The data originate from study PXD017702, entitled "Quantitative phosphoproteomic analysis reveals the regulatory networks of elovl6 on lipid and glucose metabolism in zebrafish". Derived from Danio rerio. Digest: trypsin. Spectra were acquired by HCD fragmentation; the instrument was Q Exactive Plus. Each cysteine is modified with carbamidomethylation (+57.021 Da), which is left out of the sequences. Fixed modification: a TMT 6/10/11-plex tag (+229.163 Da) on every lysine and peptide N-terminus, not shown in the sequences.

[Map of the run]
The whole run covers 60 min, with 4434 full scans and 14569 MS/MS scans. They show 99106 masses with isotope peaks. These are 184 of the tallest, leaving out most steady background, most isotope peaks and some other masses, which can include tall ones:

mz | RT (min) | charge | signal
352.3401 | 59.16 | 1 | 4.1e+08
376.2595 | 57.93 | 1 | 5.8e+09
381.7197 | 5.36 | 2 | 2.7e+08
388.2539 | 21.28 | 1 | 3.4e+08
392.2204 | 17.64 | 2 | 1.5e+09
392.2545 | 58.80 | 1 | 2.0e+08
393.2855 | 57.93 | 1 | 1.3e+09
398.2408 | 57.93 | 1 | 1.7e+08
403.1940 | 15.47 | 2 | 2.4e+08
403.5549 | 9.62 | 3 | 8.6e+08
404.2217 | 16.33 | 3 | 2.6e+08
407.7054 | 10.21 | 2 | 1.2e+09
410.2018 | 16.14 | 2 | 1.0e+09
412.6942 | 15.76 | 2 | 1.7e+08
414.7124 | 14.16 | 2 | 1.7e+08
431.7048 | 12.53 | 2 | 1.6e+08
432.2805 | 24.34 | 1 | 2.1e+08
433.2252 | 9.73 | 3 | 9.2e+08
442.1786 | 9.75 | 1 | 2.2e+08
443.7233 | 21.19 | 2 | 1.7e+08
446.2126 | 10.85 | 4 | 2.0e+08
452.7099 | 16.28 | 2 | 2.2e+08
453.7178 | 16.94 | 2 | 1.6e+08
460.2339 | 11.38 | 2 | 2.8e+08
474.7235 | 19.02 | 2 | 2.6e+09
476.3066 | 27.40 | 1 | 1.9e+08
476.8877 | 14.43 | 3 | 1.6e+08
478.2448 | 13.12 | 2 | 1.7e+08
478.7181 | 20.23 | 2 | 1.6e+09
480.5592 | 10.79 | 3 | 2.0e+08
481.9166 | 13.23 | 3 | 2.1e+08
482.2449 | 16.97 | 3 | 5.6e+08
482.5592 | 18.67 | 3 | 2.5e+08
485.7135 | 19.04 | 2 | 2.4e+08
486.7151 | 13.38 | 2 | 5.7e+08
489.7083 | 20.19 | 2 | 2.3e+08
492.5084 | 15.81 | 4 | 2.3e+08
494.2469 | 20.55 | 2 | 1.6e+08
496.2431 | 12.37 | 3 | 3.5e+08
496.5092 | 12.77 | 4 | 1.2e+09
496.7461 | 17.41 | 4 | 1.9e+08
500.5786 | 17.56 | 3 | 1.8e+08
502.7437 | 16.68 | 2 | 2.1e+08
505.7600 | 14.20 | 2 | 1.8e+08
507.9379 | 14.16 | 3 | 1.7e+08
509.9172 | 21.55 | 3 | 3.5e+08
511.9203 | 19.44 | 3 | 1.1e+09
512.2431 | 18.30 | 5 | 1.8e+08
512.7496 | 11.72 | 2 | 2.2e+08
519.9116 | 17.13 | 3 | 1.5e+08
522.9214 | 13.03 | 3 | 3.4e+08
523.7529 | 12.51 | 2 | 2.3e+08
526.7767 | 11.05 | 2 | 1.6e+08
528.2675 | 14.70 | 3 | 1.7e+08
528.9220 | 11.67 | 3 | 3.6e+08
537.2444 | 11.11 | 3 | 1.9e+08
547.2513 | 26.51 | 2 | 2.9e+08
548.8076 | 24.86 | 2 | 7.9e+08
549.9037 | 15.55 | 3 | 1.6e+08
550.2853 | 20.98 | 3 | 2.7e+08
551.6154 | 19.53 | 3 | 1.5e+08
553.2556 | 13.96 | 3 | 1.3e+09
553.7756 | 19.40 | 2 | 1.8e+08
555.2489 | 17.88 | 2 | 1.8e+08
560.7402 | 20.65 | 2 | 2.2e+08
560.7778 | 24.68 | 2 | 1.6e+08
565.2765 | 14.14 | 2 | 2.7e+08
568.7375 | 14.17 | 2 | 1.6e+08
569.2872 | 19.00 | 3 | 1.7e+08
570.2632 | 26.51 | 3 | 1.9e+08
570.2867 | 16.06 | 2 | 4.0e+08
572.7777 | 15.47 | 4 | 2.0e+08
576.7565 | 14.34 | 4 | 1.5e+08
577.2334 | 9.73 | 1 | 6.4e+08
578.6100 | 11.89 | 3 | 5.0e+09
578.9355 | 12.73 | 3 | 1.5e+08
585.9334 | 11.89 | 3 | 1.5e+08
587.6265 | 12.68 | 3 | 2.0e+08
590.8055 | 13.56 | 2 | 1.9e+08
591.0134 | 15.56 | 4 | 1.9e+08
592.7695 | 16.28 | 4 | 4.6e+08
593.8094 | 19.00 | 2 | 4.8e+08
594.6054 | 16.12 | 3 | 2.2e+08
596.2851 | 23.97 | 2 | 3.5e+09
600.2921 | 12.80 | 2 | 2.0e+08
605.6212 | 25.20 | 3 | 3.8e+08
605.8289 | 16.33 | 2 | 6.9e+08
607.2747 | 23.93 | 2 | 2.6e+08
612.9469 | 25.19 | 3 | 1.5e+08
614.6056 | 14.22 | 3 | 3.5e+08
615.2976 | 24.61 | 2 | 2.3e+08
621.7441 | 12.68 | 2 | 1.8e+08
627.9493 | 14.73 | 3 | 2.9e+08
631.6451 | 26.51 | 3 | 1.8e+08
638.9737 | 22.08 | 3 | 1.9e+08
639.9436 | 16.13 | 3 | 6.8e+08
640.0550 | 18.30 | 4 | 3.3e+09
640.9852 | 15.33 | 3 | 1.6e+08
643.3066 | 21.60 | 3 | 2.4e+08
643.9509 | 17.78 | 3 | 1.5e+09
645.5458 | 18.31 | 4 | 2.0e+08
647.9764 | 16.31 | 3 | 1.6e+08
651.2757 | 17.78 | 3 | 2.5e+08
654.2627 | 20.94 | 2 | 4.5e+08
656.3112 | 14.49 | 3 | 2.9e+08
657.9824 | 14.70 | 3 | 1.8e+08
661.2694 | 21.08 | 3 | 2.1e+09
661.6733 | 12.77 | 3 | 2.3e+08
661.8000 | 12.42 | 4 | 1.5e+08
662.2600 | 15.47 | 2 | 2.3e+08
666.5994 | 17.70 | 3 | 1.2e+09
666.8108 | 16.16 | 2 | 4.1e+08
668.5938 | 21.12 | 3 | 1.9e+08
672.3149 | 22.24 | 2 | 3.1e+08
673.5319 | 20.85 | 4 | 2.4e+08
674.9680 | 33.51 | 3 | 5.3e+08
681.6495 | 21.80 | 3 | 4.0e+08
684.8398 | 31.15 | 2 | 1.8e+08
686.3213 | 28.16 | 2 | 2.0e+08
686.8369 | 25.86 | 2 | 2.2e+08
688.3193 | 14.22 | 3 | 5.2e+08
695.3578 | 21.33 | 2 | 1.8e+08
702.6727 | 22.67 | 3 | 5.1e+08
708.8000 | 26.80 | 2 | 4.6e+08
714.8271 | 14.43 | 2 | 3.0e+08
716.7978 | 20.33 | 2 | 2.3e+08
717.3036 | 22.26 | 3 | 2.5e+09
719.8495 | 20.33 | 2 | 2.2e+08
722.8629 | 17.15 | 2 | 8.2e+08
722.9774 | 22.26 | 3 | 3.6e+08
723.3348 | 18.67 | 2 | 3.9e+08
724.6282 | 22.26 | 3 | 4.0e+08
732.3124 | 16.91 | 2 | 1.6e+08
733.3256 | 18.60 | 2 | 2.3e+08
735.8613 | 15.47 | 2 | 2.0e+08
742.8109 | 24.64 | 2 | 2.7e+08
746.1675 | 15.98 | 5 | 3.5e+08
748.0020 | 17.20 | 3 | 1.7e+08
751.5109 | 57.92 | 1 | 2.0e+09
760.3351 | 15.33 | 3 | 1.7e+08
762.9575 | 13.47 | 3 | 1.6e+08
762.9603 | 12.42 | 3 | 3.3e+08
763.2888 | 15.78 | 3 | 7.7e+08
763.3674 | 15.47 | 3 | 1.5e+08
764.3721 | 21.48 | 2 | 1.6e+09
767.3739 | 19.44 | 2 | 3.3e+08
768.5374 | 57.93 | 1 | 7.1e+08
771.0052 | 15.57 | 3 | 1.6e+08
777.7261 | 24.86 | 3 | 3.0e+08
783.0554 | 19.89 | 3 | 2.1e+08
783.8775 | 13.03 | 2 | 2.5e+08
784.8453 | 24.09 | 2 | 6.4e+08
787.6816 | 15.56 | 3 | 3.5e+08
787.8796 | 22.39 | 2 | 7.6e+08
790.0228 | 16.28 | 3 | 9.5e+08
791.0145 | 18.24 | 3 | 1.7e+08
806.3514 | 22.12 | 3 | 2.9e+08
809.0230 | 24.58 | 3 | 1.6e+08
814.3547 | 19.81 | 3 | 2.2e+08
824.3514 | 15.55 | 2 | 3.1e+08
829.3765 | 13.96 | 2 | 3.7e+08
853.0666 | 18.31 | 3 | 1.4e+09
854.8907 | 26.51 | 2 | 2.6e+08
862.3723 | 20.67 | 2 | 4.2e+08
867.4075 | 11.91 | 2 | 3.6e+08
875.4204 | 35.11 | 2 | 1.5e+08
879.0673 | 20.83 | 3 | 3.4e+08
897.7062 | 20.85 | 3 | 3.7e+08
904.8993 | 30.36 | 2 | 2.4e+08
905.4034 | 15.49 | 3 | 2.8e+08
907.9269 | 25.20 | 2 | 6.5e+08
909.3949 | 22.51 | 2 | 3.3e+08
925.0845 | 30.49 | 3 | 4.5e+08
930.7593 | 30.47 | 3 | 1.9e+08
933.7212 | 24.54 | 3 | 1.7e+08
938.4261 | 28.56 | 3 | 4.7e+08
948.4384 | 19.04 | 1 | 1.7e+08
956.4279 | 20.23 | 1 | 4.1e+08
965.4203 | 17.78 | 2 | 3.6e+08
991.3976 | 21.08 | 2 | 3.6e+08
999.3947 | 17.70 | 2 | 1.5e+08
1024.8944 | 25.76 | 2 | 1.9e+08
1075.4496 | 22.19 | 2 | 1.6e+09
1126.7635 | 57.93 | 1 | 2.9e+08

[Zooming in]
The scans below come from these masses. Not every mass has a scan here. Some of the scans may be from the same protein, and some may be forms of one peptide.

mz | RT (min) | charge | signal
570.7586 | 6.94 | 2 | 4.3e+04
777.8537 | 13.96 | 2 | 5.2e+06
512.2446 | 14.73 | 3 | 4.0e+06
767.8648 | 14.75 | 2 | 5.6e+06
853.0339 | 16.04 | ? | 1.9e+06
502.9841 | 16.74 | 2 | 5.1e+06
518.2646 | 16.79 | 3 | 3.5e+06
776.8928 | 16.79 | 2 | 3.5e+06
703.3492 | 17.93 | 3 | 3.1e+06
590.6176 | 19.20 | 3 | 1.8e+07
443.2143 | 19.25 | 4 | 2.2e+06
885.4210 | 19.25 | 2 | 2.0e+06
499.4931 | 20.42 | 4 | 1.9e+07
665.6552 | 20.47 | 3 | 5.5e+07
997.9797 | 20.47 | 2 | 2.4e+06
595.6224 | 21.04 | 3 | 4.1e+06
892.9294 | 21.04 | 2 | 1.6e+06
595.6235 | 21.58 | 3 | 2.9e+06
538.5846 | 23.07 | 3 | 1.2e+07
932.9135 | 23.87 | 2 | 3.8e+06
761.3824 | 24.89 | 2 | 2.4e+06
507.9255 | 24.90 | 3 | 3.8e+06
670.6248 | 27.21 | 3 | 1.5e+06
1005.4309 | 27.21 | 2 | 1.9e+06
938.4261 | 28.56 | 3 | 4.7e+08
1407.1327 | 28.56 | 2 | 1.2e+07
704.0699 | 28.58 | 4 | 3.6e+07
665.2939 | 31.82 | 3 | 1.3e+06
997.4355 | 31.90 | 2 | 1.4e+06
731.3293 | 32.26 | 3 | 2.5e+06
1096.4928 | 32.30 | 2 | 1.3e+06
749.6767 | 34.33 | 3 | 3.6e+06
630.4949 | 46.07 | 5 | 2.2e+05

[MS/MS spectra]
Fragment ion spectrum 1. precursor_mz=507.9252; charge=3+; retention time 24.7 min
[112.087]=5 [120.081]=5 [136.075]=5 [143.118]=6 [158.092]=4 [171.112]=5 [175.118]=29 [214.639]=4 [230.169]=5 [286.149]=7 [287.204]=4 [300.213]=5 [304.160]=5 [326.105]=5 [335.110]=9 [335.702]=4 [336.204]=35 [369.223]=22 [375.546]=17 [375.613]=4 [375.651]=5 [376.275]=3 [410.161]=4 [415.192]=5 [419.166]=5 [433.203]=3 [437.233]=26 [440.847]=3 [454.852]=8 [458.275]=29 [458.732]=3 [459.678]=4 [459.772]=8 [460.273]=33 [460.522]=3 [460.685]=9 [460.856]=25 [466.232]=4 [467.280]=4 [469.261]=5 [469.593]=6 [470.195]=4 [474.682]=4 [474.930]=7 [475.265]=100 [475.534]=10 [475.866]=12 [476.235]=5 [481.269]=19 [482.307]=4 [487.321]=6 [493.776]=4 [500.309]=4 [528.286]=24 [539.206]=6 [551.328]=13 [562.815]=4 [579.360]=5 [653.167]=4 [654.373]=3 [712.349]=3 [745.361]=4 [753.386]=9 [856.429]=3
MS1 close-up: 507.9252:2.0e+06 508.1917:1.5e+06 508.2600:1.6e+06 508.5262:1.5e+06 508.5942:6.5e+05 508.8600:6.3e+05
Sequence: RGLDSDLS(ph)PPR
Match confidence: tentative
Protein: BUD13 homolog (bud13, F1QH05), if the peptide is right
Peak assignments:
112.087 immonium R-17
143.118 internal GL-28
158.092 y_1-17
171.112 internal GL
175.118 y_1
230.169 tag ion
336.204 b_4(2+)
369.223 y_3
437.233 b_6(2+)
475.265 precursor-98(3+)
493.776 b_7(2+)
528.286 b_8-98(2+)
551.328 y_5-98
654.373 b_4-17
753.386 y_7-98
856.429 b_6-17

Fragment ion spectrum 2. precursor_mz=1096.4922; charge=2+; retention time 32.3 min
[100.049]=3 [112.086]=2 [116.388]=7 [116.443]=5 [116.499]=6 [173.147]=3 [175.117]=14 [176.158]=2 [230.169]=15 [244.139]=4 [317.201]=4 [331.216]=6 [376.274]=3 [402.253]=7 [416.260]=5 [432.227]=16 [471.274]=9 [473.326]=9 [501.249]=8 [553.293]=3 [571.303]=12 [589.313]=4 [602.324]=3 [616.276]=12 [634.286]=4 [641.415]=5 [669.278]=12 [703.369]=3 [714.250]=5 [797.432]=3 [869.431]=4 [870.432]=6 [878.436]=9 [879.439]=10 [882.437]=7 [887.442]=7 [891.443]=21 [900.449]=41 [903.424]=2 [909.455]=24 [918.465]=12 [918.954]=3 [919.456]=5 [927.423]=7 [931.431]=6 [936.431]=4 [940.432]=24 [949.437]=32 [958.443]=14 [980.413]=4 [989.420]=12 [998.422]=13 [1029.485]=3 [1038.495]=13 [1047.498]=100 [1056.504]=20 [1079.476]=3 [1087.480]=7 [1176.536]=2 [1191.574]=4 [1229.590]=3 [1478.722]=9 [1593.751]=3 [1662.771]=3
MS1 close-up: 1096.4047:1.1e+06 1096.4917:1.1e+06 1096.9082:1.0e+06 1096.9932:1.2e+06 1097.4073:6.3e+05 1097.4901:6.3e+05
Sequence: SDS(ph)DSSLCISQTGEQLR
Match confidence: confident
Protein: Stromal interaction molecule 1a isoform X1 (stim1a, A0A8M2BKP3)
Peak assignments:
112.086 immonium R-17
175.117 y_1
230.169 tag ion
317.201 b_1
416.260 y_3
432.227 b_2
501.249 b_3-98
602.324 y_5
616.276 b_4-98
703.369 y_6
714.250 b_4
900.449 y_8-18
903.424 b_7-98
918.465 y_8
1047.498 precursor-98(2+)
1087.480 precursor-18(2+)
1176.536 b_9-98
1191.574 y_10
1478.722 y_13
1593.751 y_14
1662.771 y_15-98

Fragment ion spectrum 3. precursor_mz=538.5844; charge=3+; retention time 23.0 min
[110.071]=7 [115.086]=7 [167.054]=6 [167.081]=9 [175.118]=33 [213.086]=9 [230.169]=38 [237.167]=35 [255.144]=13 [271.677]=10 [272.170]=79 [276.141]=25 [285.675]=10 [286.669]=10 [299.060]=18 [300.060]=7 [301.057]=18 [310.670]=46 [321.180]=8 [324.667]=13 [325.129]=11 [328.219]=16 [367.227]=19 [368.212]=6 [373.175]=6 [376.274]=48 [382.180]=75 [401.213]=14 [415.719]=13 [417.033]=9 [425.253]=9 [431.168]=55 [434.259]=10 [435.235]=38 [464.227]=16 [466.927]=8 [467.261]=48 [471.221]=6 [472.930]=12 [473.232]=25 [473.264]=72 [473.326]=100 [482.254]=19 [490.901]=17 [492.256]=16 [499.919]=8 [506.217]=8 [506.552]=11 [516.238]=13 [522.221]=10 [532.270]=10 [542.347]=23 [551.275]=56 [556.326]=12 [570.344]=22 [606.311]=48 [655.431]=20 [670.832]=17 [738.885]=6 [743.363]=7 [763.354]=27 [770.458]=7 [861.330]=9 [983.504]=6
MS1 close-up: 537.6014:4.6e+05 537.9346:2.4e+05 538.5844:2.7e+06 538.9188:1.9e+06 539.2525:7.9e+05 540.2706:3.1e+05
Sequence: HDS(ph)PDLS(ph)PK
Match confidence: confident
Protein: BUD13 homolog (bud13, F1QH05)
Peak assignments:
110.071 immonium H
213.086 internal PD
230.169 tag ion
237.167 y_2(2+)
271.677 y_3-98(2+)
276.141 b_3-98(2+)
324.667 b_4-98(2+)
325.129 b_3(2+)
328.219 y_4-98(2+)
367.227 b_1
376.274 y_1
382.180 b_5-98(2+)
431.168 b_5(2+)
434.259 y_6-98(2+)
473.326 y_2
482.254 b_2
522.221 b_7-98(2+)
542.347 y_3-98
551.275 b_3-98
655.431 y_4-98
763.354 b_5-98
770.458 y_5-98
861.330 b_5

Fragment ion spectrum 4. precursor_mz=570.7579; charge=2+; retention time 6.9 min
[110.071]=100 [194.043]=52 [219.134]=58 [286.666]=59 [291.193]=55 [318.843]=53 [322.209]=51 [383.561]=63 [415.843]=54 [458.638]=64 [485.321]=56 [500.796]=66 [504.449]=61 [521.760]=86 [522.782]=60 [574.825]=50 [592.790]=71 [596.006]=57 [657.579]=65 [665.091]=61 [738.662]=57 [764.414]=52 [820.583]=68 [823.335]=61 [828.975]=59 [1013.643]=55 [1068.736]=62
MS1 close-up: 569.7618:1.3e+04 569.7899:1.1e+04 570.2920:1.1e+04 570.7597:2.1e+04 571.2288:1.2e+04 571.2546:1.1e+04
Sequence: no reliable match

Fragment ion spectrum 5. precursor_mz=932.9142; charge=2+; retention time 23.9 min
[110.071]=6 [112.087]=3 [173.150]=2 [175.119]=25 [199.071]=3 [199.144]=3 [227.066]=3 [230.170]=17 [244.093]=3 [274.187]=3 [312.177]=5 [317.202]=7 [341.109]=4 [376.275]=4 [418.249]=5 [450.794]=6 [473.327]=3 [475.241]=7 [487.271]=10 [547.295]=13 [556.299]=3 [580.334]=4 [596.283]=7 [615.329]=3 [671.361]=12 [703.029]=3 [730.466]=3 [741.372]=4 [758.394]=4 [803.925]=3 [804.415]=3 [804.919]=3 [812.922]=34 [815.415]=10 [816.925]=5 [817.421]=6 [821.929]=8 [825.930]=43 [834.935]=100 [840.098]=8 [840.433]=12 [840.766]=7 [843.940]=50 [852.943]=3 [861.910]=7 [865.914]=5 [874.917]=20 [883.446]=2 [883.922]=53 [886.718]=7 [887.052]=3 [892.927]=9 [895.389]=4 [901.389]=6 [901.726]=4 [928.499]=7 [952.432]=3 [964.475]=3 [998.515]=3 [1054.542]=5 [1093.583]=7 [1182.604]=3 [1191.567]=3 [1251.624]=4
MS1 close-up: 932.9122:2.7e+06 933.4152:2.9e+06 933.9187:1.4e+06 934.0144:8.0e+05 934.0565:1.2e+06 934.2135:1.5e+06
Sequence: STS(ph)QGS(ph)IGSPVYHR
Match confidence: confident
Protein: Actin-binding LIM protein 1 isoform X1 (ablim1b, A0AC58GVF0)
Peak assignments:
110.071 immonium H
112.087 immonium R-17
175.119 y_1
230.170 tag ion
312.177 y_2
317.202 b_1
418.249 b_2
475.241 y_3
487.271 b_3-98
556.299 y_4-18
615.329 b_4-98
671.361 y_5
741.372 y_6-17
758.394 y_6
815.415 y_7
883.922 precursor-98(2+)
928.499 y_8
952.432 b_7-98
1054.542 y_10-98
1182.604 y_11-98

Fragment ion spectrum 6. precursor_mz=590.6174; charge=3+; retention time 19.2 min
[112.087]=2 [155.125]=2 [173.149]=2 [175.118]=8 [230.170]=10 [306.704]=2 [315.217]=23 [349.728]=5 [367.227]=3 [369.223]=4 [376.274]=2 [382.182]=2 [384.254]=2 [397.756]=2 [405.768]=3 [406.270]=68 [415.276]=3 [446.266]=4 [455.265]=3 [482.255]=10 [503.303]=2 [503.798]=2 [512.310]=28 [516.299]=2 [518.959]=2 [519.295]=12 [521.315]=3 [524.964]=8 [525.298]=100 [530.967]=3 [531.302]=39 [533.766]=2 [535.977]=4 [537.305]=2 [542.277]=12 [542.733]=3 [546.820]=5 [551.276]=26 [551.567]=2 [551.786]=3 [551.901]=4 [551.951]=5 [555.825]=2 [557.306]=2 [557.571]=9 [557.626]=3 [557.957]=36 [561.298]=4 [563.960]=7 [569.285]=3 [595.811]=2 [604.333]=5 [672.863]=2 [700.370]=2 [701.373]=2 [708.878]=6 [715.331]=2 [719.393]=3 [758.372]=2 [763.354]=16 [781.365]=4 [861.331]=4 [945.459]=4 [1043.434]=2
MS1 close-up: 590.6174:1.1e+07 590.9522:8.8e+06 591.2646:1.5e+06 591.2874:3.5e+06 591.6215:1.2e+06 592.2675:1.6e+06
Relative to scan 3, this peptide measures about 156.10 Da heavier. Recurring here: scan 3's b_1, b_2 and b_5. Shifted by that mass, divided by the ion's charge: that scan's y_2(2+) to 315.217 (y_3(2+) here).
Sequence: HDS(ph)PDLS(ph)PKR
Match confidence: confident
Protein: BUD13 homolog (bud13, F1QH05)
Peak assignments:
112.087 immonium R-17
175.118 y_1
230.170 tag ion
306.704 y_3-17(2+)
315.217 y_3(2+)
349.728 y_4-98(2+)
367.227 b_1
382.182 b_5-98(2+)
406.270 y_5-98(2+)
482.255 b_2
512.310 y_7-98(2+)
551.276 b_3-98
557.957 precursor-98(3+)
561.298 y_7(2+)
595.811 y_8-98(2+)
763.354 b_5-98
861.331 b_5
1043.434 b_7-98

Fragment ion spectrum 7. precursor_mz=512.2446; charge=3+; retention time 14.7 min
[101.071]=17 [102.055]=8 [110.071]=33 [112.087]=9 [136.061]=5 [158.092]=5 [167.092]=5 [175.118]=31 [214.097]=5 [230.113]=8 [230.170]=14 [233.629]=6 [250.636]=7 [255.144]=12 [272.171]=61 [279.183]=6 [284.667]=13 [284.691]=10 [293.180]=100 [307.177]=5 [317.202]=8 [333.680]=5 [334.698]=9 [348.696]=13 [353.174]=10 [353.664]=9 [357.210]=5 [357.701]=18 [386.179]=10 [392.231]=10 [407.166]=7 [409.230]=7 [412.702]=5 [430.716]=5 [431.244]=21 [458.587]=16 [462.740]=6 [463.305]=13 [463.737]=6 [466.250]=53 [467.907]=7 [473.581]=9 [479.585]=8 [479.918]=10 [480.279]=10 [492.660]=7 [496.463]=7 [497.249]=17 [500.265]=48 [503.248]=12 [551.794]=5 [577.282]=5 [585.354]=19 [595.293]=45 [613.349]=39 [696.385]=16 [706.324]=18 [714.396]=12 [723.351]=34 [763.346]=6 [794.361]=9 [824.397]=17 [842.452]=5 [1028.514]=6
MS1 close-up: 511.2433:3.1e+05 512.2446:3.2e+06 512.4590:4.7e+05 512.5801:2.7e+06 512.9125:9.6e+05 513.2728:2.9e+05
Sequence: SNS(ph)LTQEGHPR
Match confidence: confident
Protein: Calmodulin-regulated spectrin-associated protein 1-B (camsap1b, A5WUN7)
Peak assignments:
101.071 immonium Q
102.055 immonium E
110.071 immonium H
112.087 immonium R-17
158.092 y_1-17
175.118 y_1
230.113 internal TQ
230.170 tag ion
233.629 y_4(2+)
255.144 y_2-17
272.171 y_2
317.202 b_1
353.174 y_6-18(2+)
353.664 y_6-17(2+)
409.230 y_3
412.702 y_7(2+)
431.244 b_2
466.250 y_4
479.585 precursor-98(3+)
479.918 precursor-98(3+) 13C
500.265 b_3-98
577.282 y_5-18
595.293 y_5
613.349 b_4-98
706.324 y_6-17
714.396 b_5-98
723.351 y_6
794.361 b_5-18
824.397 y_7
842.452 b_6-98
1028.514 b_8-98

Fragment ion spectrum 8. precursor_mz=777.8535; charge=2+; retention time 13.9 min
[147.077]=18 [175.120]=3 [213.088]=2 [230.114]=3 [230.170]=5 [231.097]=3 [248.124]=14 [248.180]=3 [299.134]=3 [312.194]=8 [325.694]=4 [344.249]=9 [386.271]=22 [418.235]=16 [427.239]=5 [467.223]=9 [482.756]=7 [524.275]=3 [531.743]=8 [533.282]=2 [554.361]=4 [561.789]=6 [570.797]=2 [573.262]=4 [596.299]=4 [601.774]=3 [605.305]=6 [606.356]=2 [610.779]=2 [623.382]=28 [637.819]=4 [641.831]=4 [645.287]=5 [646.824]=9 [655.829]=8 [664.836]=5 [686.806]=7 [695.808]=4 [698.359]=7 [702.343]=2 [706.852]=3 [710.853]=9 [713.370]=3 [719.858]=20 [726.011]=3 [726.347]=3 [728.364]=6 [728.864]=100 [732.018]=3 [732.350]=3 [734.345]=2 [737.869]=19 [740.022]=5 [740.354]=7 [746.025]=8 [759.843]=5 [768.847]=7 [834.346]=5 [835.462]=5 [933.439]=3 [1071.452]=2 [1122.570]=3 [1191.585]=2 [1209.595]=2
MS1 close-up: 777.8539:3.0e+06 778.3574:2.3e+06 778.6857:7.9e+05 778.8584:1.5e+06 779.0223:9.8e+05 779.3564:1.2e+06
Sequence: RPAS(ph)PDETGSTQ
Match confidence: confident
Protein: Small acidic protein (smap, Q7ZVC9)
Peak assignments:
147.077 y_1
213.088 internal PD
230.114 y_2-18
230.170 tag ion
231.097 y_2-17
248.124 y_2
386.271 b_1
418.235 b_6-98(2+)
467.223 b_6(2+)
482.756 b_7-98(2+)
531.743 b_7(2+)
533.282 b_8-98(2+)
554.361 b_3
561.789 b_9-98(2+)
573.262 b_8-18(2+)
601.774 b_9-18(2+)
605.305 b_10-98(2+)
610.779 b_9(2+)
623.382 b_4-98
645.287 b_10-18(2+)
655.829 b_11-98(2+)
695.808 b_11-18(2+)
728.864 precursor-98(2+)
768.847 precursor-18(2+)
834.346 y_8
835.462 b_6-98
933.439 b_6
1071.452 y_11-98
1122.570 b_9-98
1209.595 b_10-98

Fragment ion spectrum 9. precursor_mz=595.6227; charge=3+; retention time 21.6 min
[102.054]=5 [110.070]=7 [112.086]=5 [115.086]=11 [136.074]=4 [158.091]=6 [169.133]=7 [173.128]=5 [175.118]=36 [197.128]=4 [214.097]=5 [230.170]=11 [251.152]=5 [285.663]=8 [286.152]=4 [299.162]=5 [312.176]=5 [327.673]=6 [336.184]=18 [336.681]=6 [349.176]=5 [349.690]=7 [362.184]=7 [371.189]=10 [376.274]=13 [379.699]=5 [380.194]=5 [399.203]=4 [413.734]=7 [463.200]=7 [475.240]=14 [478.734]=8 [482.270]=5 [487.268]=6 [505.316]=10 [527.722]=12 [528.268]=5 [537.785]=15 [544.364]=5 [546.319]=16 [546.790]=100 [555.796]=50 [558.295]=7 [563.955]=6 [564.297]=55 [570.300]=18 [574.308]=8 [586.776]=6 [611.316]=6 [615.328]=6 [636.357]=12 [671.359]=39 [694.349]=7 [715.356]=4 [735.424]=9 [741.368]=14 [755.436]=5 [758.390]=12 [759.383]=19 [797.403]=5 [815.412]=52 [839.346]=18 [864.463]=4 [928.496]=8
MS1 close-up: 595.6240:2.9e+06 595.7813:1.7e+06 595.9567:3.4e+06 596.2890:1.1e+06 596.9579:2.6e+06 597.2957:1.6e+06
Against scan 5, the neutral mass is about 79.97 Da lighter. The peaks in common include scan 5's y_1, y_2, y_3, y_5, y_6, y_7 and y_8.
Sequence: S(ph)TSQGSIGSPVYHR
Match confidence: tentative
Next best: STS(ph)QGSIGSPVYHR, doubtful; ST(ph)SQGSIGSPVYHR, doubtful
Protein: Actin-binding LIM protein 1 isoform X1 (ablim1b, A0AC58GVF0)
Peak assignments, assuming the first:
110.070 immonium H
112.086 immonium R-17
136.074 immonium Y
158.091 y_1-17
175.118 y_1
230.170 tag ion
312.176 y_2
327.673 y_5-17(2+)
336.184 y_5(2+)
371.189 y_6-17(2+)
379.699 y_6(2+)
399.203 y_7-18(2+)
475.240 y_3
487.268 b_3-98
528.268 y_10-17(2+)
574.308 y_4
615.328 b_4-98
671.359 y_5
741.368 y_6-17
758.390 y_6
759.383 b_6-98
797.403 y_7-18
815.412 y_7
839.346 b_6-18
928.496 y_8

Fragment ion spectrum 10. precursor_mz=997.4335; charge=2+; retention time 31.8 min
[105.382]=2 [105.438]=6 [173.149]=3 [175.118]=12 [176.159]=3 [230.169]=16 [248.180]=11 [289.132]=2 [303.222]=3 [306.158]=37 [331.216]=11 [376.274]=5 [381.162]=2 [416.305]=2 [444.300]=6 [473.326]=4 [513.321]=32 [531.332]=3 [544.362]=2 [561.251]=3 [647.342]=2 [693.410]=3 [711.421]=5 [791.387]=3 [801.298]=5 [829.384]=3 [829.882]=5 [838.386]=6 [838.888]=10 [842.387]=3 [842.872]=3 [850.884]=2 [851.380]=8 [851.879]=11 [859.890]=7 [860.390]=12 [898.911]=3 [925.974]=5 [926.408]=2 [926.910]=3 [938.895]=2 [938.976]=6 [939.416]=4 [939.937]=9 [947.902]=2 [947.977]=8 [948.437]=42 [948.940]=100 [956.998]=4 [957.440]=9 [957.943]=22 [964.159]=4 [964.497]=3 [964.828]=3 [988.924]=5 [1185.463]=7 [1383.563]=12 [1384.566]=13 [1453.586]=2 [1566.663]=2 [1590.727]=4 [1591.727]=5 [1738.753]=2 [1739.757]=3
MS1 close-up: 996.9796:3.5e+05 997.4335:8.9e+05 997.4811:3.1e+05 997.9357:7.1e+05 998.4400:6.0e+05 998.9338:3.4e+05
Sequence: TLS(ph)PTPSAEGCYDMR
Match confidence: confident
Protein: Actin-binding LIM protein 1 isoform X1 (ablim1b, A0AC58GVF0)
Peak assignments:
175.118 y_1
230.169 tag ion
289.132 y_2-17
303.222 a_1
306.158 y_2
331.216 b_1
416.305 a_2
444.300 b_2
513.321 b_3-98
711.421 b_5-98
791.387 b_5-18
801.298 y_6
948.437 precursor-98(2+)
988.924 precursor-17(2+)
1185.463 y_10
1383.563 y_12
1384.566 y_12 13C
1590.727 b_13-98
1591.727 b_13-98 13C

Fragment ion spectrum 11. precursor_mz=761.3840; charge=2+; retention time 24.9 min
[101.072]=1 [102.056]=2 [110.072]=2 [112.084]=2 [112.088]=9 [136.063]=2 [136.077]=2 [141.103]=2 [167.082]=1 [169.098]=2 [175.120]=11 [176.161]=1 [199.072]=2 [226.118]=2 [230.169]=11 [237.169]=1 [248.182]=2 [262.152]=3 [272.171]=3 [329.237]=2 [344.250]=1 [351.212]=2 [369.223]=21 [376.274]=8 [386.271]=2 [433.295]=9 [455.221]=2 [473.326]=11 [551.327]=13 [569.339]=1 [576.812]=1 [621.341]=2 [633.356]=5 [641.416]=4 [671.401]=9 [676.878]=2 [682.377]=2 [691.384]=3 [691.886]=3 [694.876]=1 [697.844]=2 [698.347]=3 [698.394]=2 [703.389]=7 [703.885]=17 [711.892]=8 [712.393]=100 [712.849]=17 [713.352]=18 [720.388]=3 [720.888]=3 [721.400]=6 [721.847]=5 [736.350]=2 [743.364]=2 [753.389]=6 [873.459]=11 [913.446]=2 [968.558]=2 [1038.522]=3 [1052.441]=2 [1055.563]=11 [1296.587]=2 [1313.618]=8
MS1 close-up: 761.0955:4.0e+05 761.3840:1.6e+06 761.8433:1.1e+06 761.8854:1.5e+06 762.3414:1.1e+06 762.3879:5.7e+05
Sequence: RGLDSDLS(ph)PPR
Match confidence: leaning
Protein: BUD13 homolog (bud13, F1QH05), if the peptide is right
Peak assignments:
112.088 immonium R-17
175.120 y_1
230.169 tag ion
272.171 y_2
351.212 y_3-18
369.223 y_3
386.271 b_1
551.327 y_5-98
576.812 b_9-98(2+)
671.401 b_4
712.393 precursor-98(2+)
753.389 y_7-98
873.459 b_6
1038.522 y_10-98
1055.563 b_8-98

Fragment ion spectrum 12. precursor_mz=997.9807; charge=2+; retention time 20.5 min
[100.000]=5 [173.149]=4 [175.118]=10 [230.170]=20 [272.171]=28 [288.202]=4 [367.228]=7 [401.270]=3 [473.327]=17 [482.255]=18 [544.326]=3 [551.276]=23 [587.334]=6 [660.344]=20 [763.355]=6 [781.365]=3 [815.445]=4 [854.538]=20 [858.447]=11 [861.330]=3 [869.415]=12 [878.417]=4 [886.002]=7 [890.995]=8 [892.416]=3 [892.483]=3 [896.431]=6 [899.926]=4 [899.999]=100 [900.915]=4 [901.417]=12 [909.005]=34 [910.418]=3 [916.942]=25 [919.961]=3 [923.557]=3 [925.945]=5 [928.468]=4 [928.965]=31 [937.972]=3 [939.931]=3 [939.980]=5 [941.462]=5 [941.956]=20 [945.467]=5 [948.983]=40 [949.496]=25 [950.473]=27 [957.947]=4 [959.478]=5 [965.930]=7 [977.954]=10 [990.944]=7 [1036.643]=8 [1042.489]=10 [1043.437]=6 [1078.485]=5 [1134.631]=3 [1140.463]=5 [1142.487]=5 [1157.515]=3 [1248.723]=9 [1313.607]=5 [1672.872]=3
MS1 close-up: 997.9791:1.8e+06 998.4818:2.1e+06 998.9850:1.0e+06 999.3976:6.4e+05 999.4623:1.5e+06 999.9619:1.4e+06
Sequence: HDS(ph)PDLS(ph)PQRPK
Match confidence: confident
Protein: BUD13 homolog (bud13, F1QH05)
Peak assignments:
230.170 tag ion
367.228 b_1
473.327 y_2
482.255 b_2
551.276 b_3-98
763.355 b_5-98
854.538 y_5
861.330 b_5
923.557 y_6-98
948.983 precursor-98(2+)
1036.643 y_7-98
1043.437 b_7-98
1248.723 y_9-98

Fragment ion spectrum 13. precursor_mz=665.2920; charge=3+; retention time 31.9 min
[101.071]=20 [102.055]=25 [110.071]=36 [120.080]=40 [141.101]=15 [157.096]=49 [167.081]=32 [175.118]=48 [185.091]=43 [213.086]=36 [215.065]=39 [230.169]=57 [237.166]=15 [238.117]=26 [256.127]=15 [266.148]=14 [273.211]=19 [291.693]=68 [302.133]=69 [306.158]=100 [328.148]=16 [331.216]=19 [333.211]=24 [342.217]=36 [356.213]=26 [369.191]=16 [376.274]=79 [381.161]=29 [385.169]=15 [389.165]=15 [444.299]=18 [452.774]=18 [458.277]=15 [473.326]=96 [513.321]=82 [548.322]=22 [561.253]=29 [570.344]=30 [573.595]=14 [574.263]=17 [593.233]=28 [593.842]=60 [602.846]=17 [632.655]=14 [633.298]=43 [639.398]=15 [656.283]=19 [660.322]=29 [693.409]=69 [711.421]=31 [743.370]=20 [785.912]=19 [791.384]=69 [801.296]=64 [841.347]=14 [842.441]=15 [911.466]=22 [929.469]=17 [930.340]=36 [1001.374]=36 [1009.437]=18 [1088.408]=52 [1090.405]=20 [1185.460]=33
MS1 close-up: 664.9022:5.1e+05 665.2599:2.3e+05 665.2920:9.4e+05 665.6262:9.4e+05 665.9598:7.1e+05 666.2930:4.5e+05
Same neutral mass as scan 10, in a different charge state and at about the same time. Recurring here: that scan's b_1, b_2, y_1, y_2, y_6 and y_10.
Sequence: TLS(ph)PTPSAEGCYDMR
Match confidence: confident
Protein: Actin-binding LIM protein 1 isoform X1 (ablim1b, A0AC58GVF0)
Peak assignments:
102.055 immonium E
175.118 y_1
230.169 tag ion
238.117 internal PSA-18
256.127 internal PSA
306.158 y_2
331.216 b_1
385.169 internal PSAE
444.299 b_2
513.321 b_3-98
593.233 y_10(2+)
711.421 b_5-98
791.384 b_5-18
801.296 y_6
930.340 y_7
1001.374 y_8
1088.408 y_9
1185.460 y_10

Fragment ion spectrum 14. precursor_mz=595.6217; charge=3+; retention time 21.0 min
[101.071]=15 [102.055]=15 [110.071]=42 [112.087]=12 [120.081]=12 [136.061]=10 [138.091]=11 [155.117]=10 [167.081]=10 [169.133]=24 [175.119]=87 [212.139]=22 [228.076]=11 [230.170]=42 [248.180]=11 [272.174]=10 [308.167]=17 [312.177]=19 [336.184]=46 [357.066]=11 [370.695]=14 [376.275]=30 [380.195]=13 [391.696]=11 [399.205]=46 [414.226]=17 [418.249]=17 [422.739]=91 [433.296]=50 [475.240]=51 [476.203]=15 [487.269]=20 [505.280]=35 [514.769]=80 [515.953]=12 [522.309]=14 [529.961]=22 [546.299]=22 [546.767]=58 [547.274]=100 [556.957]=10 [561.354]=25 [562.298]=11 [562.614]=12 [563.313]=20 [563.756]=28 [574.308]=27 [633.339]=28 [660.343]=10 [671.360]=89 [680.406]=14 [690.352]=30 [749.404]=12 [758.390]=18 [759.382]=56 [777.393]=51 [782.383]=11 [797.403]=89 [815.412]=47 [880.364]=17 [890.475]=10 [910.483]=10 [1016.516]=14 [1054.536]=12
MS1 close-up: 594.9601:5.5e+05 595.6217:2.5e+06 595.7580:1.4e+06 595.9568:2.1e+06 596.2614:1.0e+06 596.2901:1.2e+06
Against scan 5, the neutral mass is about 79.97 Da lighter. Recurring here: that scan's b_2, y_1, y_2, y_3 and y_5.
Sequence: STSQGSIGS(ph)PVYHR
Match confidence: confident
Protein: Actin-binding LIM protein 1 isoform X1 (ablim1b, A0AC58GVF0)
Peak assignments:
101.071 immonium Q
110.071 immonium H
112.087 immonium R-17
175.119 y_1
230.170 tag ion
312.177 y_2
336.184 y_5(2+)
370.695 y_6-98(2+)
399.205 y_7-98(2+)
418.249 b_2
475.240 y_3
487.269 b_3-18
505.280 b_3
574.308 y_4
633.339 b_4
671.360 y_5
759.382 b_6-18
777.393 b_6
797.403 y_7-98
890.475 b_7
910.483 y_8-98
1016.516 b_9-98
1054.536 y_10-98

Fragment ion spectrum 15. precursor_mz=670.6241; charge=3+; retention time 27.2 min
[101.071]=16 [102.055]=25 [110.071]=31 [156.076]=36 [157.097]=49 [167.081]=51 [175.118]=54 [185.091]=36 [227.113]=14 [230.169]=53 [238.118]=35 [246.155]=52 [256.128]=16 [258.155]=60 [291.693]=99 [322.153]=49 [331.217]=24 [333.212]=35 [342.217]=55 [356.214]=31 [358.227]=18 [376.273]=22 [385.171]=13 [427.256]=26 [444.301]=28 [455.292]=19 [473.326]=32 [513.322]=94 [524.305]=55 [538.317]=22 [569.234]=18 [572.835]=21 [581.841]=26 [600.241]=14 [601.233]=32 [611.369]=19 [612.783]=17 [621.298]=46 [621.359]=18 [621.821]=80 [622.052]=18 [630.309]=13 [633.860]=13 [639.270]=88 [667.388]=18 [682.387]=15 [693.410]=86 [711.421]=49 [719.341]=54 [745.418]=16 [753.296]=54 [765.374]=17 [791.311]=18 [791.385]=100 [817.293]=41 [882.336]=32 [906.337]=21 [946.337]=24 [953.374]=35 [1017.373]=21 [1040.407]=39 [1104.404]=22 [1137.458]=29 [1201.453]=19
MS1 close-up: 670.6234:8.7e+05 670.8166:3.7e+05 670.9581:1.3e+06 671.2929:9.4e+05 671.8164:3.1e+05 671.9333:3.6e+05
Relative to scan 13, the neutral mass is about 16.00 Da heavier. The peaks in common include that scan's b_1, b_2 and y_1. Moved by the same mass: scan 13's y_2 to 322.153, y_6 to 817.293, y_7 to 946.337, y_8 to 1017.373, y_9 to 1104.404.
Sequence: TLS(ph)PTPSAEGCYDM(ox)R
Match confidence: confident
Protein: Actin-binding LIM protein 1 isoform X1 (ablim1b, A0AC58GVF0)
Peak assignments:
102.055 immonium E
175.118 y_1
230.169 tag ion
238.118 internal PSA-18
256.128 internal PSA
258.155 y_2-64
322.153 y_2
331.217 b_1
385.171 internal PSAE
444.301 b_2
513.322 b_3-98
569.234 y_10-64(2+)
600.241 y_4
601.233 y_10(2+)
711.421 b_5-98
753.296 y_6-64
791.385 b_5-18
817.293 y_6
882.336 y_7-64
946.337 y_7
953.374 y_8-64
1017.373 y_8
1040.407 y_9-64
1104.404 y_9
1137.458 y_10-64
1201.453 y_10

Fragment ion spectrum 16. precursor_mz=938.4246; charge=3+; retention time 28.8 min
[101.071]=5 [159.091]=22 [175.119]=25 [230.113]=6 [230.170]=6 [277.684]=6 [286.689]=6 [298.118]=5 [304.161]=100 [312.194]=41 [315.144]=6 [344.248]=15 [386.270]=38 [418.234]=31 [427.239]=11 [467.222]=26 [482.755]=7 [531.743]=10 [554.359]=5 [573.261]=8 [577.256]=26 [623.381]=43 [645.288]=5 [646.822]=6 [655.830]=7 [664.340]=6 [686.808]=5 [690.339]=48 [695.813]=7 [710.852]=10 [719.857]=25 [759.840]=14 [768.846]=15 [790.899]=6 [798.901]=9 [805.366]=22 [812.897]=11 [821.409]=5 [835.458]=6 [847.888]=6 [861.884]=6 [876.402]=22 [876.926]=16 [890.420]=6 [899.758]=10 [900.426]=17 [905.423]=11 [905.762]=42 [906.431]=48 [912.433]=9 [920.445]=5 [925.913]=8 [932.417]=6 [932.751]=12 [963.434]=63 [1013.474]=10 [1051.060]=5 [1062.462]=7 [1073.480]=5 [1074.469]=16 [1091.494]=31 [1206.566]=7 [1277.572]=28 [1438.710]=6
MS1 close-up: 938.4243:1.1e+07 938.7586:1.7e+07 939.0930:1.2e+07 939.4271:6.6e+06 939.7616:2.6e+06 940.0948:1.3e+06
Relative to scan 8, the neutral mass is about 1258.56 Da heavier. Recurring here: that scan's b_1, b_3, b_6(2+) and b_7(2+).
Sequence: RPAS(ph)PDETGSTQWQSADLGTDER
Match confidence: confident
Protein: Small acidic protein (smap, Q7ZVC9)
Peak assignments:
101.071 immonium Q
159.091 immonium W
175.119 y_1
230.113 internal TQ
230.170 tag ion
277.684 b_3(2+)
304.161 y_2
312.194 b_4-98(2+)
315.144 internal QW
386.270 b_1
418.234 b_6-98(2+)
467.222 b_6(2+)
482.755 b_7-98(2+)
531.743 b_7(2+)
554.359 b_3
573.261 b_8-18(2+)
577.256 y_5
623.381 b_4-98
645.288 b_10-18(2+)
655.830 b_11-98(2+)
690.339 y_6
695.813 b_11-18(2+)
719.857 b_12-98(2+)
759.840 b_12-18(2+)
768.846 b_12(2+)
805.366 y_7
812.897 b_13-98(2+)
835.458 b_6-98
861.884 b_13(2+)
876.402 y_8
876.926 b_14-98(2+)
905.762 precursor-98(3+)
920.445 b_15-98(2+)
925.913 b_14(2+)
932.417 precursor-18(3+)
932.751 precursor-17(3+)
963.434 y_9
1013.474 b_17-98(2+)
1073.480 y_10-18
1074.469 y_10-17
1091.494 y_10
1206.566 b_21-98(2+)
1277.572 y_11
1438.710 b_12-98

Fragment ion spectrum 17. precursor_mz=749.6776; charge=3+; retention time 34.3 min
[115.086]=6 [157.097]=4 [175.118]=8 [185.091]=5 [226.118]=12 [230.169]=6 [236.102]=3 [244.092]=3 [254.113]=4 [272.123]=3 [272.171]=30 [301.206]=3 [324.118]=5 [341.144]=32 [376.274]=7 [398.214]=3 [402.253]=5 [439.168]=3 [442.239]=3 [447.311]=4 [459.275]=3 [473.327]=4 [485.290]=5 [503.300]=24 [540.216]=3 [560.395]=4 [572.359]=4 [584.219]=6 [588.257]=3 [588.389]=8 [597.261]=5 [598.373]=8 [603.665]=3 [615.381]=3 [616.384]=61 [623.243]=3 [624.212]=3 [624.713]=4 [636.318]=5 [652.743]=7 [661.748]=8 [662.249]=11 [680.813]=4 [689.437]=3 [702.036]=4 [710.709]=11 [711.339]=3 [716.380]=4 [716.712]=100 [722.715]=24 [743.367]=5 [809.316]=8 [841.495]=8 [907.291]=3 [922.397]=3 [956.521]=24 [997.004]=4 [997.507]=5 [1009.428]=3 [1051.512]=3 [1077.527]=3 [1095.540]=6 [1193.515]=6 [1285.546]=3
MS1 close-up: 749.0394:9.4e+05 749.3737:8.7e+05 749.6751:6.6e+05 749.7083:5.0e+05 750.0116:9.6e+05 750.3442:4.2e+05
Sequence: ATTLPQDPSSLS(ph)AETS(ph)PR
Match confidence: fairly confident
Protein: Actin-binding LIM protein 1 isoform X1 (ablim1b, A0AC58GVF0)
Peak assignments:
175.118 y_1
230.169 tag ion
254.113 internal PSS-18
272.123 internal PSS
272.171 y_2
301.206 b_1
341.144 internal PQD
402.253 b_2
439.168 y_3
442.239 y_4-98
485.290 b_3-18
503.300 b_3
540.216 y_4
588.389 a_4
597.261 y_11-98(2+)
598.373 b_4-18
616.384 b_4
623.243 internal PSSLS(ph)A
809.316 y_7-98
841.495 b_6
907.291 y_7
922.397 y_8-98
956.521 b_7
1009.428 y_9-98
1193.515 y_11-98

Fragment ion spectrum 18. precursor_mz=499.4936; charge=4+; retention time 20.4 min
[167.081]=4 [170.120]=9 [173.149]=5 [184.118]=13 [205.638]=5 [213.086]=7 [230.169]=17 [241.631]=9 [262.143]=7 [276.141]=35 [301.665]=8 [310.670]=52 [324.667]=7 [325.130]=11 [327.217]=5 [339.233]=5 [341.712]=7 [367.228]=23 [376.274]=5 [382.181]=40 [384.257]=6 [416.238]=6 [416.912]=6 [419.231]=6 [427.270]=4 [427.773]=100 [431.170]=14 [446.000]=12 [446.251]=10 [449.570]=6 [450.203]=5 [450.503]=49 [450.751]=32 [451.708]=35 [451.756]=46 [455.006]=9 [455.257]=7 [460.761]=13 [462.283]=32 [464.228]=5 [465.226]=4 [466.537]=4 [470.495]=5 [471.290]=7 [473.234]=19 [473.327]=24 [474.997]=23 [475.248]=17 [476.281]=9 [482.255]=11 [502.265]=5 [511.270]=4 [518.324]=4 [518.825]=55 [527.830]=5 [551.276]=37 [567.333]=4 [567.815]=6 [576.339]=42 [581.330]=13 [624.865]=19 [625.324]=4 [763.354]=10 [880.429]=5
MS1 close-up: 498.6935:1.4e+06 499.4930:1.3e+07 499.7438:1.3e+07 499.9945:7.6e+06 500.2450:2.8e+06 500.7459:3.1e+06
Same neutral mass as scan 12, in a different charge state and at about the same time. Shared peaks include that scan's b_1, b_2 and y_2.
Sequence: HDS(ph)PDLS(ph)PQRPK
Match confidence: confident
Protein: BUD13 homolog (bud13, F1QH05)
Peak assignments:
184.118 b_1(2+)
213.086 internal PD
230.169 tag ion
241.631 b_2(2+)
276.141 b_3-98(2+)
324.667 b_4-98(2+)
325.130 b_3(2+)
339.233 a_1
367.228 b_1
376.274 y_1
382.181 b_5-98(2+)
427.773 y_5(2+)
431.170 b_5(2+)
449.570 y_9(3+)
462.283 y_6-98(2+)
473.327 y_2
474.997 precursor-98(4+)
475.248 precursor-98(4+) 13C
482.255 b_2
502.265 y_6-18(2+)
511.270 y_6(2+)
518.825 y_7-98(2+)
551.276 b_3-98
567.815 y_7(2+)
576.339 y_8-98(2+)
624.865 y_9-98(2+)
625.324 y_8(2+)
763.354 b_5-98

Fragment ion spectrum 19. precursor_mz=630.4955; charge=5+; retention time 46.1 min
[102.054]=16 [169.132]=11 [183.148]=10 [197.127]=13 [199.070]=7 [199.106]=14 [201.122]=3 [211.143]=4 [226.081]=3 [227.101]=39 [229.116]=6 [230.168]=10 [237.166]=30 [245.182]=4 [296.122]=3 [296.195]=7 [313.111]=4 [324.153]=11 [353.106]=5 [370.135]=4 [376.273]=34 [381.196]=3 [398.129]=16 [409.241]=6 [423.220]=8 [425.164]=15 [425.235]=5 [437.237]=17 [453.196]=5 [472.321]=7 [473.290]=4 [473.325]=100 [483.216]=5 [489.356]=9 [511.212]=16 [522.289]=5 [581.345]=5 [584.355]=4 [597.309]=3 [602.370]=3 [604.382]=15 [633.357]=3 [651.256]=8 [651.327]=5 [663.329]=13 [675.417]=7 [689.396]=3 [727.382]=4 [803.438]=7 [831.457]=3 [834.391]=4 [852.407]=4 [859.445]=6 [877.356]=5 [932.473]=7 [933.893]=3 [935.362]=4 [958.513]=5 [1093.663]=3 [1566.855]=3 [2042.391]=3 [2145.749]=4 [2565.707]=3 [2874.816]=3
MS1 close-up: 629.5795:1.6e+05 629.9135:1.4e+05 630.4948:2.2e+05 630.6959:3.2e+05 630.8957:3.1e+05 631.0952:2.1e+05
Sequence: no confident match

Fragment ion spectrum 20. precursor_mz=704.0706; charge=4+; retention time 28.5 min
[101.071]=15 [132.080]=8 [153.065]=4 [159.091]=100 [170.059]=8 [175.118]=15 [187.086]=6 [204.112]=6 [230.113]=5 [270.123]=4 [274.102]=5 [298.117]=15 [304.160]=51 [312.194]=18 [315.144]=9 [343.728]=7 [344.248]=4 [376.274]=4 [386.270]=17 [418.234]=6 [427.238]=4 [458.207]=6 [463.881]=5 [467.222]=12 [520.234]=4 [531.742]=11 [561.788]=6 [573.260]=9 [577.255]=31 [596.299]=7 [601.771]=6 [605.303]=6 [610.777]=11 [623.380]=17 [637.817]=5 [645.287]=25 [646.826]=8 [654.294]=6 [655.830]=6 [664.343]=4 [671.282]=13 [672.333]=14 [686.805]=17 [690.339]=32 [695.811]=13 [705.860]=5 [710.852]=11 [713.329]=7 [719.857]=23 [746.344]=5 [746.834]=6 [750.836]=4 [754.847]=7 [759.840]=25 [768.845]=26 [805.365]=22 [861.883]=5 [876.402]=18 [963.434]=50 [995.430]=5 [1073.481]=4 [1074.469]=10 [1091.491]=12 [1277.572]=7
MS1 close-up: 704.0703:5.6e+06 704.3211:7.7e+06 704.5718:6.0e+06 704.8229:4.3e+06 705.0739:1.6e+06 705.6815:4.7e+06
The same neutral mass as scan 16, at another charge and at about the same time. Recurring here: scan 16's y_2, y_5, y_6, y_7, y_8, y_9, y_10 and y_11.
Sequence: RPAS(ph)PDETGSTQWQSADLGTDER
Match confidence: confident
Protein: Small acidic protein (smap, Q7ZVC9)
Peak assignments:
101.071 immonium Q
159.091 immonium W
175.118 y_1
230.113 internal TQ
274.102 internal SAD
304.160 y_2
312.194 b_4-98(2+)
315.144 internal QW
386.270 b_1
418.234 b_6-98(2+)
467.222 b_6(2+)
520.234 y_4
531.742 b_7(2+)
561.788 b_9-98(2+)
573.260 b_8-18(2+)
577.255 y_5
601.771 b_9-18(2+)
605.303 b_10-98(2+)
610.777 b_9(2+)
623.380 b_4-98
645.287 b_10-18(2+)
654.294 b_10(2+)
655.830 b_11-98(2+)
672.333 y_6-18
690.339 y_6
695.811 b_11-18(2+)
719.857 b_12-98(2+)
759.840 b_12-18(2+)
768.845 b_12(2+)
805.365 y_7
861.883 b_13(2+)
876.402 y_8
963.434 y_9
1073.481 y_10-18
1074.469 y_10-17
1091.491 y_10
1277.572 y_11

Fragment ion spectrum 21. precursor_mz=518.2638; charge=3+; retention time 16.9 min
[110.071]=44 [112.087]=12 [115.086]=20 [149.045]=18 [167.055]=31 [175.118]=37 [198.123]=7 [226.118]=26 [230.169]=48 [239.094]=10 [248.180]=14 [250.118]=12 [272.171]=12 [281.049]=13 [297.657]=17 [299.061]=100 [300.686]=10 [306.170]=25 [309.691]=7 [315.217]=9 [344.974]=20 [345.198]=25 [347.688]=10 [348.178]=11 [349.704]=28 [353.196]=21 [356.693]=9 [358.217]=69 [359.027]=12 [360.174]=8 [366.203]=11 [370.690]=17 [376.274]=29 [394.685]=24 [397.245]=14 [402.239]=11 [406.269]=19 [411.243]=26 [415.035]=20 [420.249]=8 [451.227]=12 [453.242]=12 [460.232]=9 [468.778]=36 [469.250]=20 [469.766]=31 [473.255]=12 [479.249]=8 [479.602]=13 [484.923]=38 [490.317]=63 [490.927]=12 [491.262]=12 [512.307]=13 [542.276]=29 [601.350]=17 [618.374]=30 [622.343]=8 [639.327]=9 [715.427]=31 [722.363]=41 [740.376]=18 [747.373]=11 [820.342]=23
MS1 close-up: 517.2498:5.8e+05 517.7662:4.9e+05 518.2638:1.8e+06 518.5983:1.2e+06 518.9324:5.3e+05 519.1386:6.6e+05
Sequence: DQS(ph)PTPQNK
Match confidence: confident
Protein: Calmodulin-regulated spectrin-associated protein 1-B (camsap1b, A5WUN7)
Peak assignments:
230.169 tag ion
309.691 y_3(2+)
345.198 b_1
349.704 y_4-17(2+)
358.217 y_4(2+)
376.274 y_1
473.255 b_2
490.317 y_2
542.276 b_3-98
601.350 y_3-17
618.374 y_3
639.327 b_4-98
715.427 y_4
740.376 b_5-98
820.342 b_5-18

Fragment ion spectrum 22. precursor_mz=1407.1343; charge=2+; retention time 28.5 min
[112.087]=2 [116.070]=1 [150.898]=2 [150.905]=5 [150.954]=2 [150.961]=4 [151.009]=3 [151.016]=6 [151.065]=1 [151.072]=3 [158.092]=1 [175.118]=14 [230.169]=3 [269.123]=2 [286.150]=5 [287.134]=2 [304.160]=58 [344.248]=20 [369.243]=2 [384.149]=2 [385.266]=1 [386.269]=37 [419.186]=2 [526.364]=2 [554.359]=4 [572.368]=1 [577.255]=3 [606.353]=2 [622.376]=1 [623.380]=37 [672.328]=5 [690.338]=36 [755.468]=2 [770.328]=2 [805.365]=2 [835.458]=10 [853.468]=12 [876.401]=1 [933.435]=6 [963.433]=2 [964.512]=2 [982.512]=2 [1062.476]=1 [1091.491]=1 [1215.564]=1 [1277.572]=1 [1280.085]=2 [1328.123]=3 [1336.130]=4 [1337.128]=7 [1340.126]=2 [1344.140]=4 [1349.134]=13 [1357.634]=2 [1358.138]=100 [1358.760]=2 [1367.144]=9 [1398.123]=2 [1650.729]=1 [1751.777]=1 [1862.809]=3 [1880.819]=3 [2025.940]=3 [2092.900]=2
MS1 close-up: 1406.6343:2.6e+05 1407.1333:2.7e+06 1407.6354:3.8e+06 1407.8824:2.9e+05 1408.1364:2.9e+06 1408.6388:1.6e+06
Same neutral mass as scan 20, at another charge and at about the same time. The peaks in common include scan 20's y_2, y_5, y_6, y_7, y_8, y_9, y_10 and y_11.
Sequence: RPAS(ph)PDETGSTQWQSADLGTDER
Match confidence: confident
Protein: Small acidic protein (smap, Q7ZVC9)
Peak assignments:
112.087 immonium R-17
158.092 y_1-17
175.118 y_1
230.169 tag ion
286.150 y_2-18
287.134 y_2-17
304.160 y_2
386.269 b_1
419.186 y_3
526.364 a_3
554.359 b_3
577.255 y_5
623.380 b_4-98
672.328 y_6-18
690.338 y_6
805.365 y_7
835.458 b_6-98
876.401 y_8
933.435 b_6
963.433 y_9
1062.476 b_7
1091.491 y_10
1277.572 y_11
1358.138 precursor-98(2+)
1398.123 precursor-18(2+)
1650.729 y_15
1751.777 y_16
1862.809 y_17-18
1880.819 y_17
2025.940 b_17-98
2092.900 y_19

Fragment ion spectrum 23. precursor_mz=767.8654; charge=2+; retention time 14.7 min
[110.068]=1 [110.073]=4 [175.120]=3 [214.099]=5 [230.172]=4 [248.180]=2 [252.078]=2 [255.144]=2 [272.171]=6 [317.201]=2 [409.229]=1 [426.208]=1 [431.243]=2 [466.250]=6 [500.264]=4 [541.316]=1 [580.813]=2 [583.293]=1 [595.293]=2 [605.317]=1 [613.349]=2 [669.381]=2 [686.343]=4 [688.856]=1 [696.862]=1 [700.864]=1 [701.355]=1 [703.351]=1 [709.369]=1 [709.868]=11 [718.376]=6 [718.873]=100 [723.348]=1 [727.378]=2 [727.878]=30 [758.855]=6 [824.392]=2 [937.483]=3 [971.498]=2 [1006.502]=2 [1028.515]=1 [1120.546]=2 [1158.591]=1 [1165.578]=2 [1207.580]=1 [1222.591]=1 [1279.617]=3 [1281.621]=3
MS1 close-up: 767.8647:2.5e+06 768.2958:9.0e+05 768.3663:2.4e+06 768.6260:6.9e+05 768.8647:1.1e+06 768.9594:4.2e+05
Same neutral mass as scan 7, in a different charge state and at about the same time. The peaks in common include that scan's b_2, y_1, y_2, y_3, y_4, y_5, y_6 and y_7.
Sequence: SNS(ph)LTQEGHPR
Match confidence: confident
Protein: Calmodulin-regulated spectrin-associated protein 1-B (camsap1b, A5WUN7)
Peak assignments:
110.073 immonium H
175.120 y_1
230.172 tag ion
255.144 y_2-17
272.171 y_2
317.201 b_1
409.229 y_3
431.243 b_2
466.250 y_4
500.264 b_3-98
583.293 b_9-98(2+)
595.293 y_5
613.349 b_4-98
718.873 precursor-98(2+)
723.348 y_6
758.855 precursor-18(2+)
824.392 y_7
937.483 y_8
971.498 b_7-98
1006.502 y_9-98
1028.515 b_8-98
1120.546 y_10-98
1165.578 b_9-98

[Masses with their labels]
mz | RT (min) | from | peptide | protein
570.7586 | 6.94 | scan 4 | no label | -
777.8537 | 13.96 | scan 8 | RPAS(ph)PDETGSTQ | smap
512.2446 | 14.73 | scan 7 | SNS(ph)LTQEGHPR | camsap1b
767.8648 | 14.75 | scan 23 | SNS(ph)LTQEGHPR | camsap1b
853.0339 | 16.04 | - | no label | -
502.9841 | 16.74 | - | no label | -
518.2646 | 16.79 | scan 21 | DQS(ph)PTPQNK | camsap1b
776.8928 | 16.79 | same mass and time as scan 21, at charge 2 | DQS(ph)PTPQNK | camsap1b
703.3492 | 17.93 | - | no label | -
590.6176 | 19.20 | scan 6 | HDS(ph)PDLS(ph)PKR | bud13
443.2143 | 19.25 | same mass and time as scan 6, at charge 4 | HDS(ph)PDLS(ph)PKR | bud13
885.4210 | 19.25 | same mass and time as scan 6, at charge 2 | HDS(ph)PDLS(ph)PKR | bud13
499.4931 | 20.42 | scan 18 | HDS(ph)PDLS(ph)PQRPK | bud13
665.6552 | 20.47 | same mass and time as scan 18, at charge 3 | HDS(ph)PDLS(ph)PQRPK | bud13
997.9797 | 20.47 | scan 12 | HDS(ph)PDLS(ph)PQRPK | bud13
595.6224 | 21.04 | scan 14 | STSQGSIGS(ph)PVYHR | ablim1b
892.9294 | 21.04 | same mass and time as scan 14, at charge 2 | STSQGSIGS(ph)PVYHR | ablim1b
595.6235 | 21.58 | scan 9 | S(ph)TSQGSIGSPVYHR (site uncertain) | ablim1b
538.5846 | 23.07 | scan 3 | HDS(ph)PDLS(ph)PK | bud13
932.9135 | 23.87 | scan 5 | STS(ph)QGS(ph)IGSPVYHR | ablim1b
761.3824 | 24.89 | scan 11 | RGLDSDLS(ph)PPR (uncertain) | bud13, if the peptide is right
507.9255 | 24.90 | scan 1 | RGLDSDLS(ph)PPR (uncertain) | bud13, if the peptide is right
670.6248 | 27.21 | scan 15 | TLS(ph)PTPSAEGCYDM(ox)R | ablim1b
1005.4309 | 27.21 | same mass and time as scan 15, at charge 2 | TLS(ph)PTPSAEGCYDM(ox)R | ablim1b
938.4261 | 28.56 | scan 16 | RPAS(ph)PDETGSTQWQSADLGTDER | smap
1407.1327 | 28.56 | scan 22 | RPAS(ph)PDETGSTQWQSADLGTDER | smap
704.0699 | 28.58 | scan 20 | RPAS(ph)PDETGSTQWQSADLGTDER | smap
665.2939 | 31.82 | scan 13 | TLS(ph)PTPSAEGCYDMR | ablim1b
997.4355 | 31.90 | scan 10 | TLS(ph)PTPSAEGCYDMR | ablim1b
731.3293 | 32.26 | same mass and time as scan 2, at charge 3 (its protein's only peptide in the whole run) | SDS(ph)DSSLCISQTGEQLR | stim1a (rests on one peptide)
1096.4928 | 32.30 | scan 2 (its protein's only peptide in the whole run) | SDS(ph)DSSLCISQTGEQLR | stim1a (rests on one peptide)
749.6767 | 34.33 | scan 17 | ATTLPQDPSSLS(ph)AETS(ph)PR | ablim1b
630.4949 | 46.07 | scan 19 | no label | -

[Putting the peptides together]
- Scans 3, 6, 12 and 18: 3 peptides of BUD13 homolog (bud13, F1QH05). These scans cover residues 148-157 and 173-184 of its 518 residues. Scans 1 and 11 may belong here too.
- Scans 5, 9, 10, 13, 14, 15 and 17: 3 peptides of Actin-binding LIM protein 1 isoform X1 (ablim1b, A0AC58GVF0). These scans cover residues 497-529 and 536-549 of its 900 residues.
- Scans 7, 21 and 23: 2 peptides of Calmodulin-regulated spectrin-associated protein 1-B (camsap1b, A5WUN7). These scans cover residues 445-455 and 841-849 of its 1558 residues.
- Scans 8, 16, 20 and 22: 2 peptides of Small acidic protein (smap, Q7ZVC9). These scans cover residues 13-35 of its 171 residues.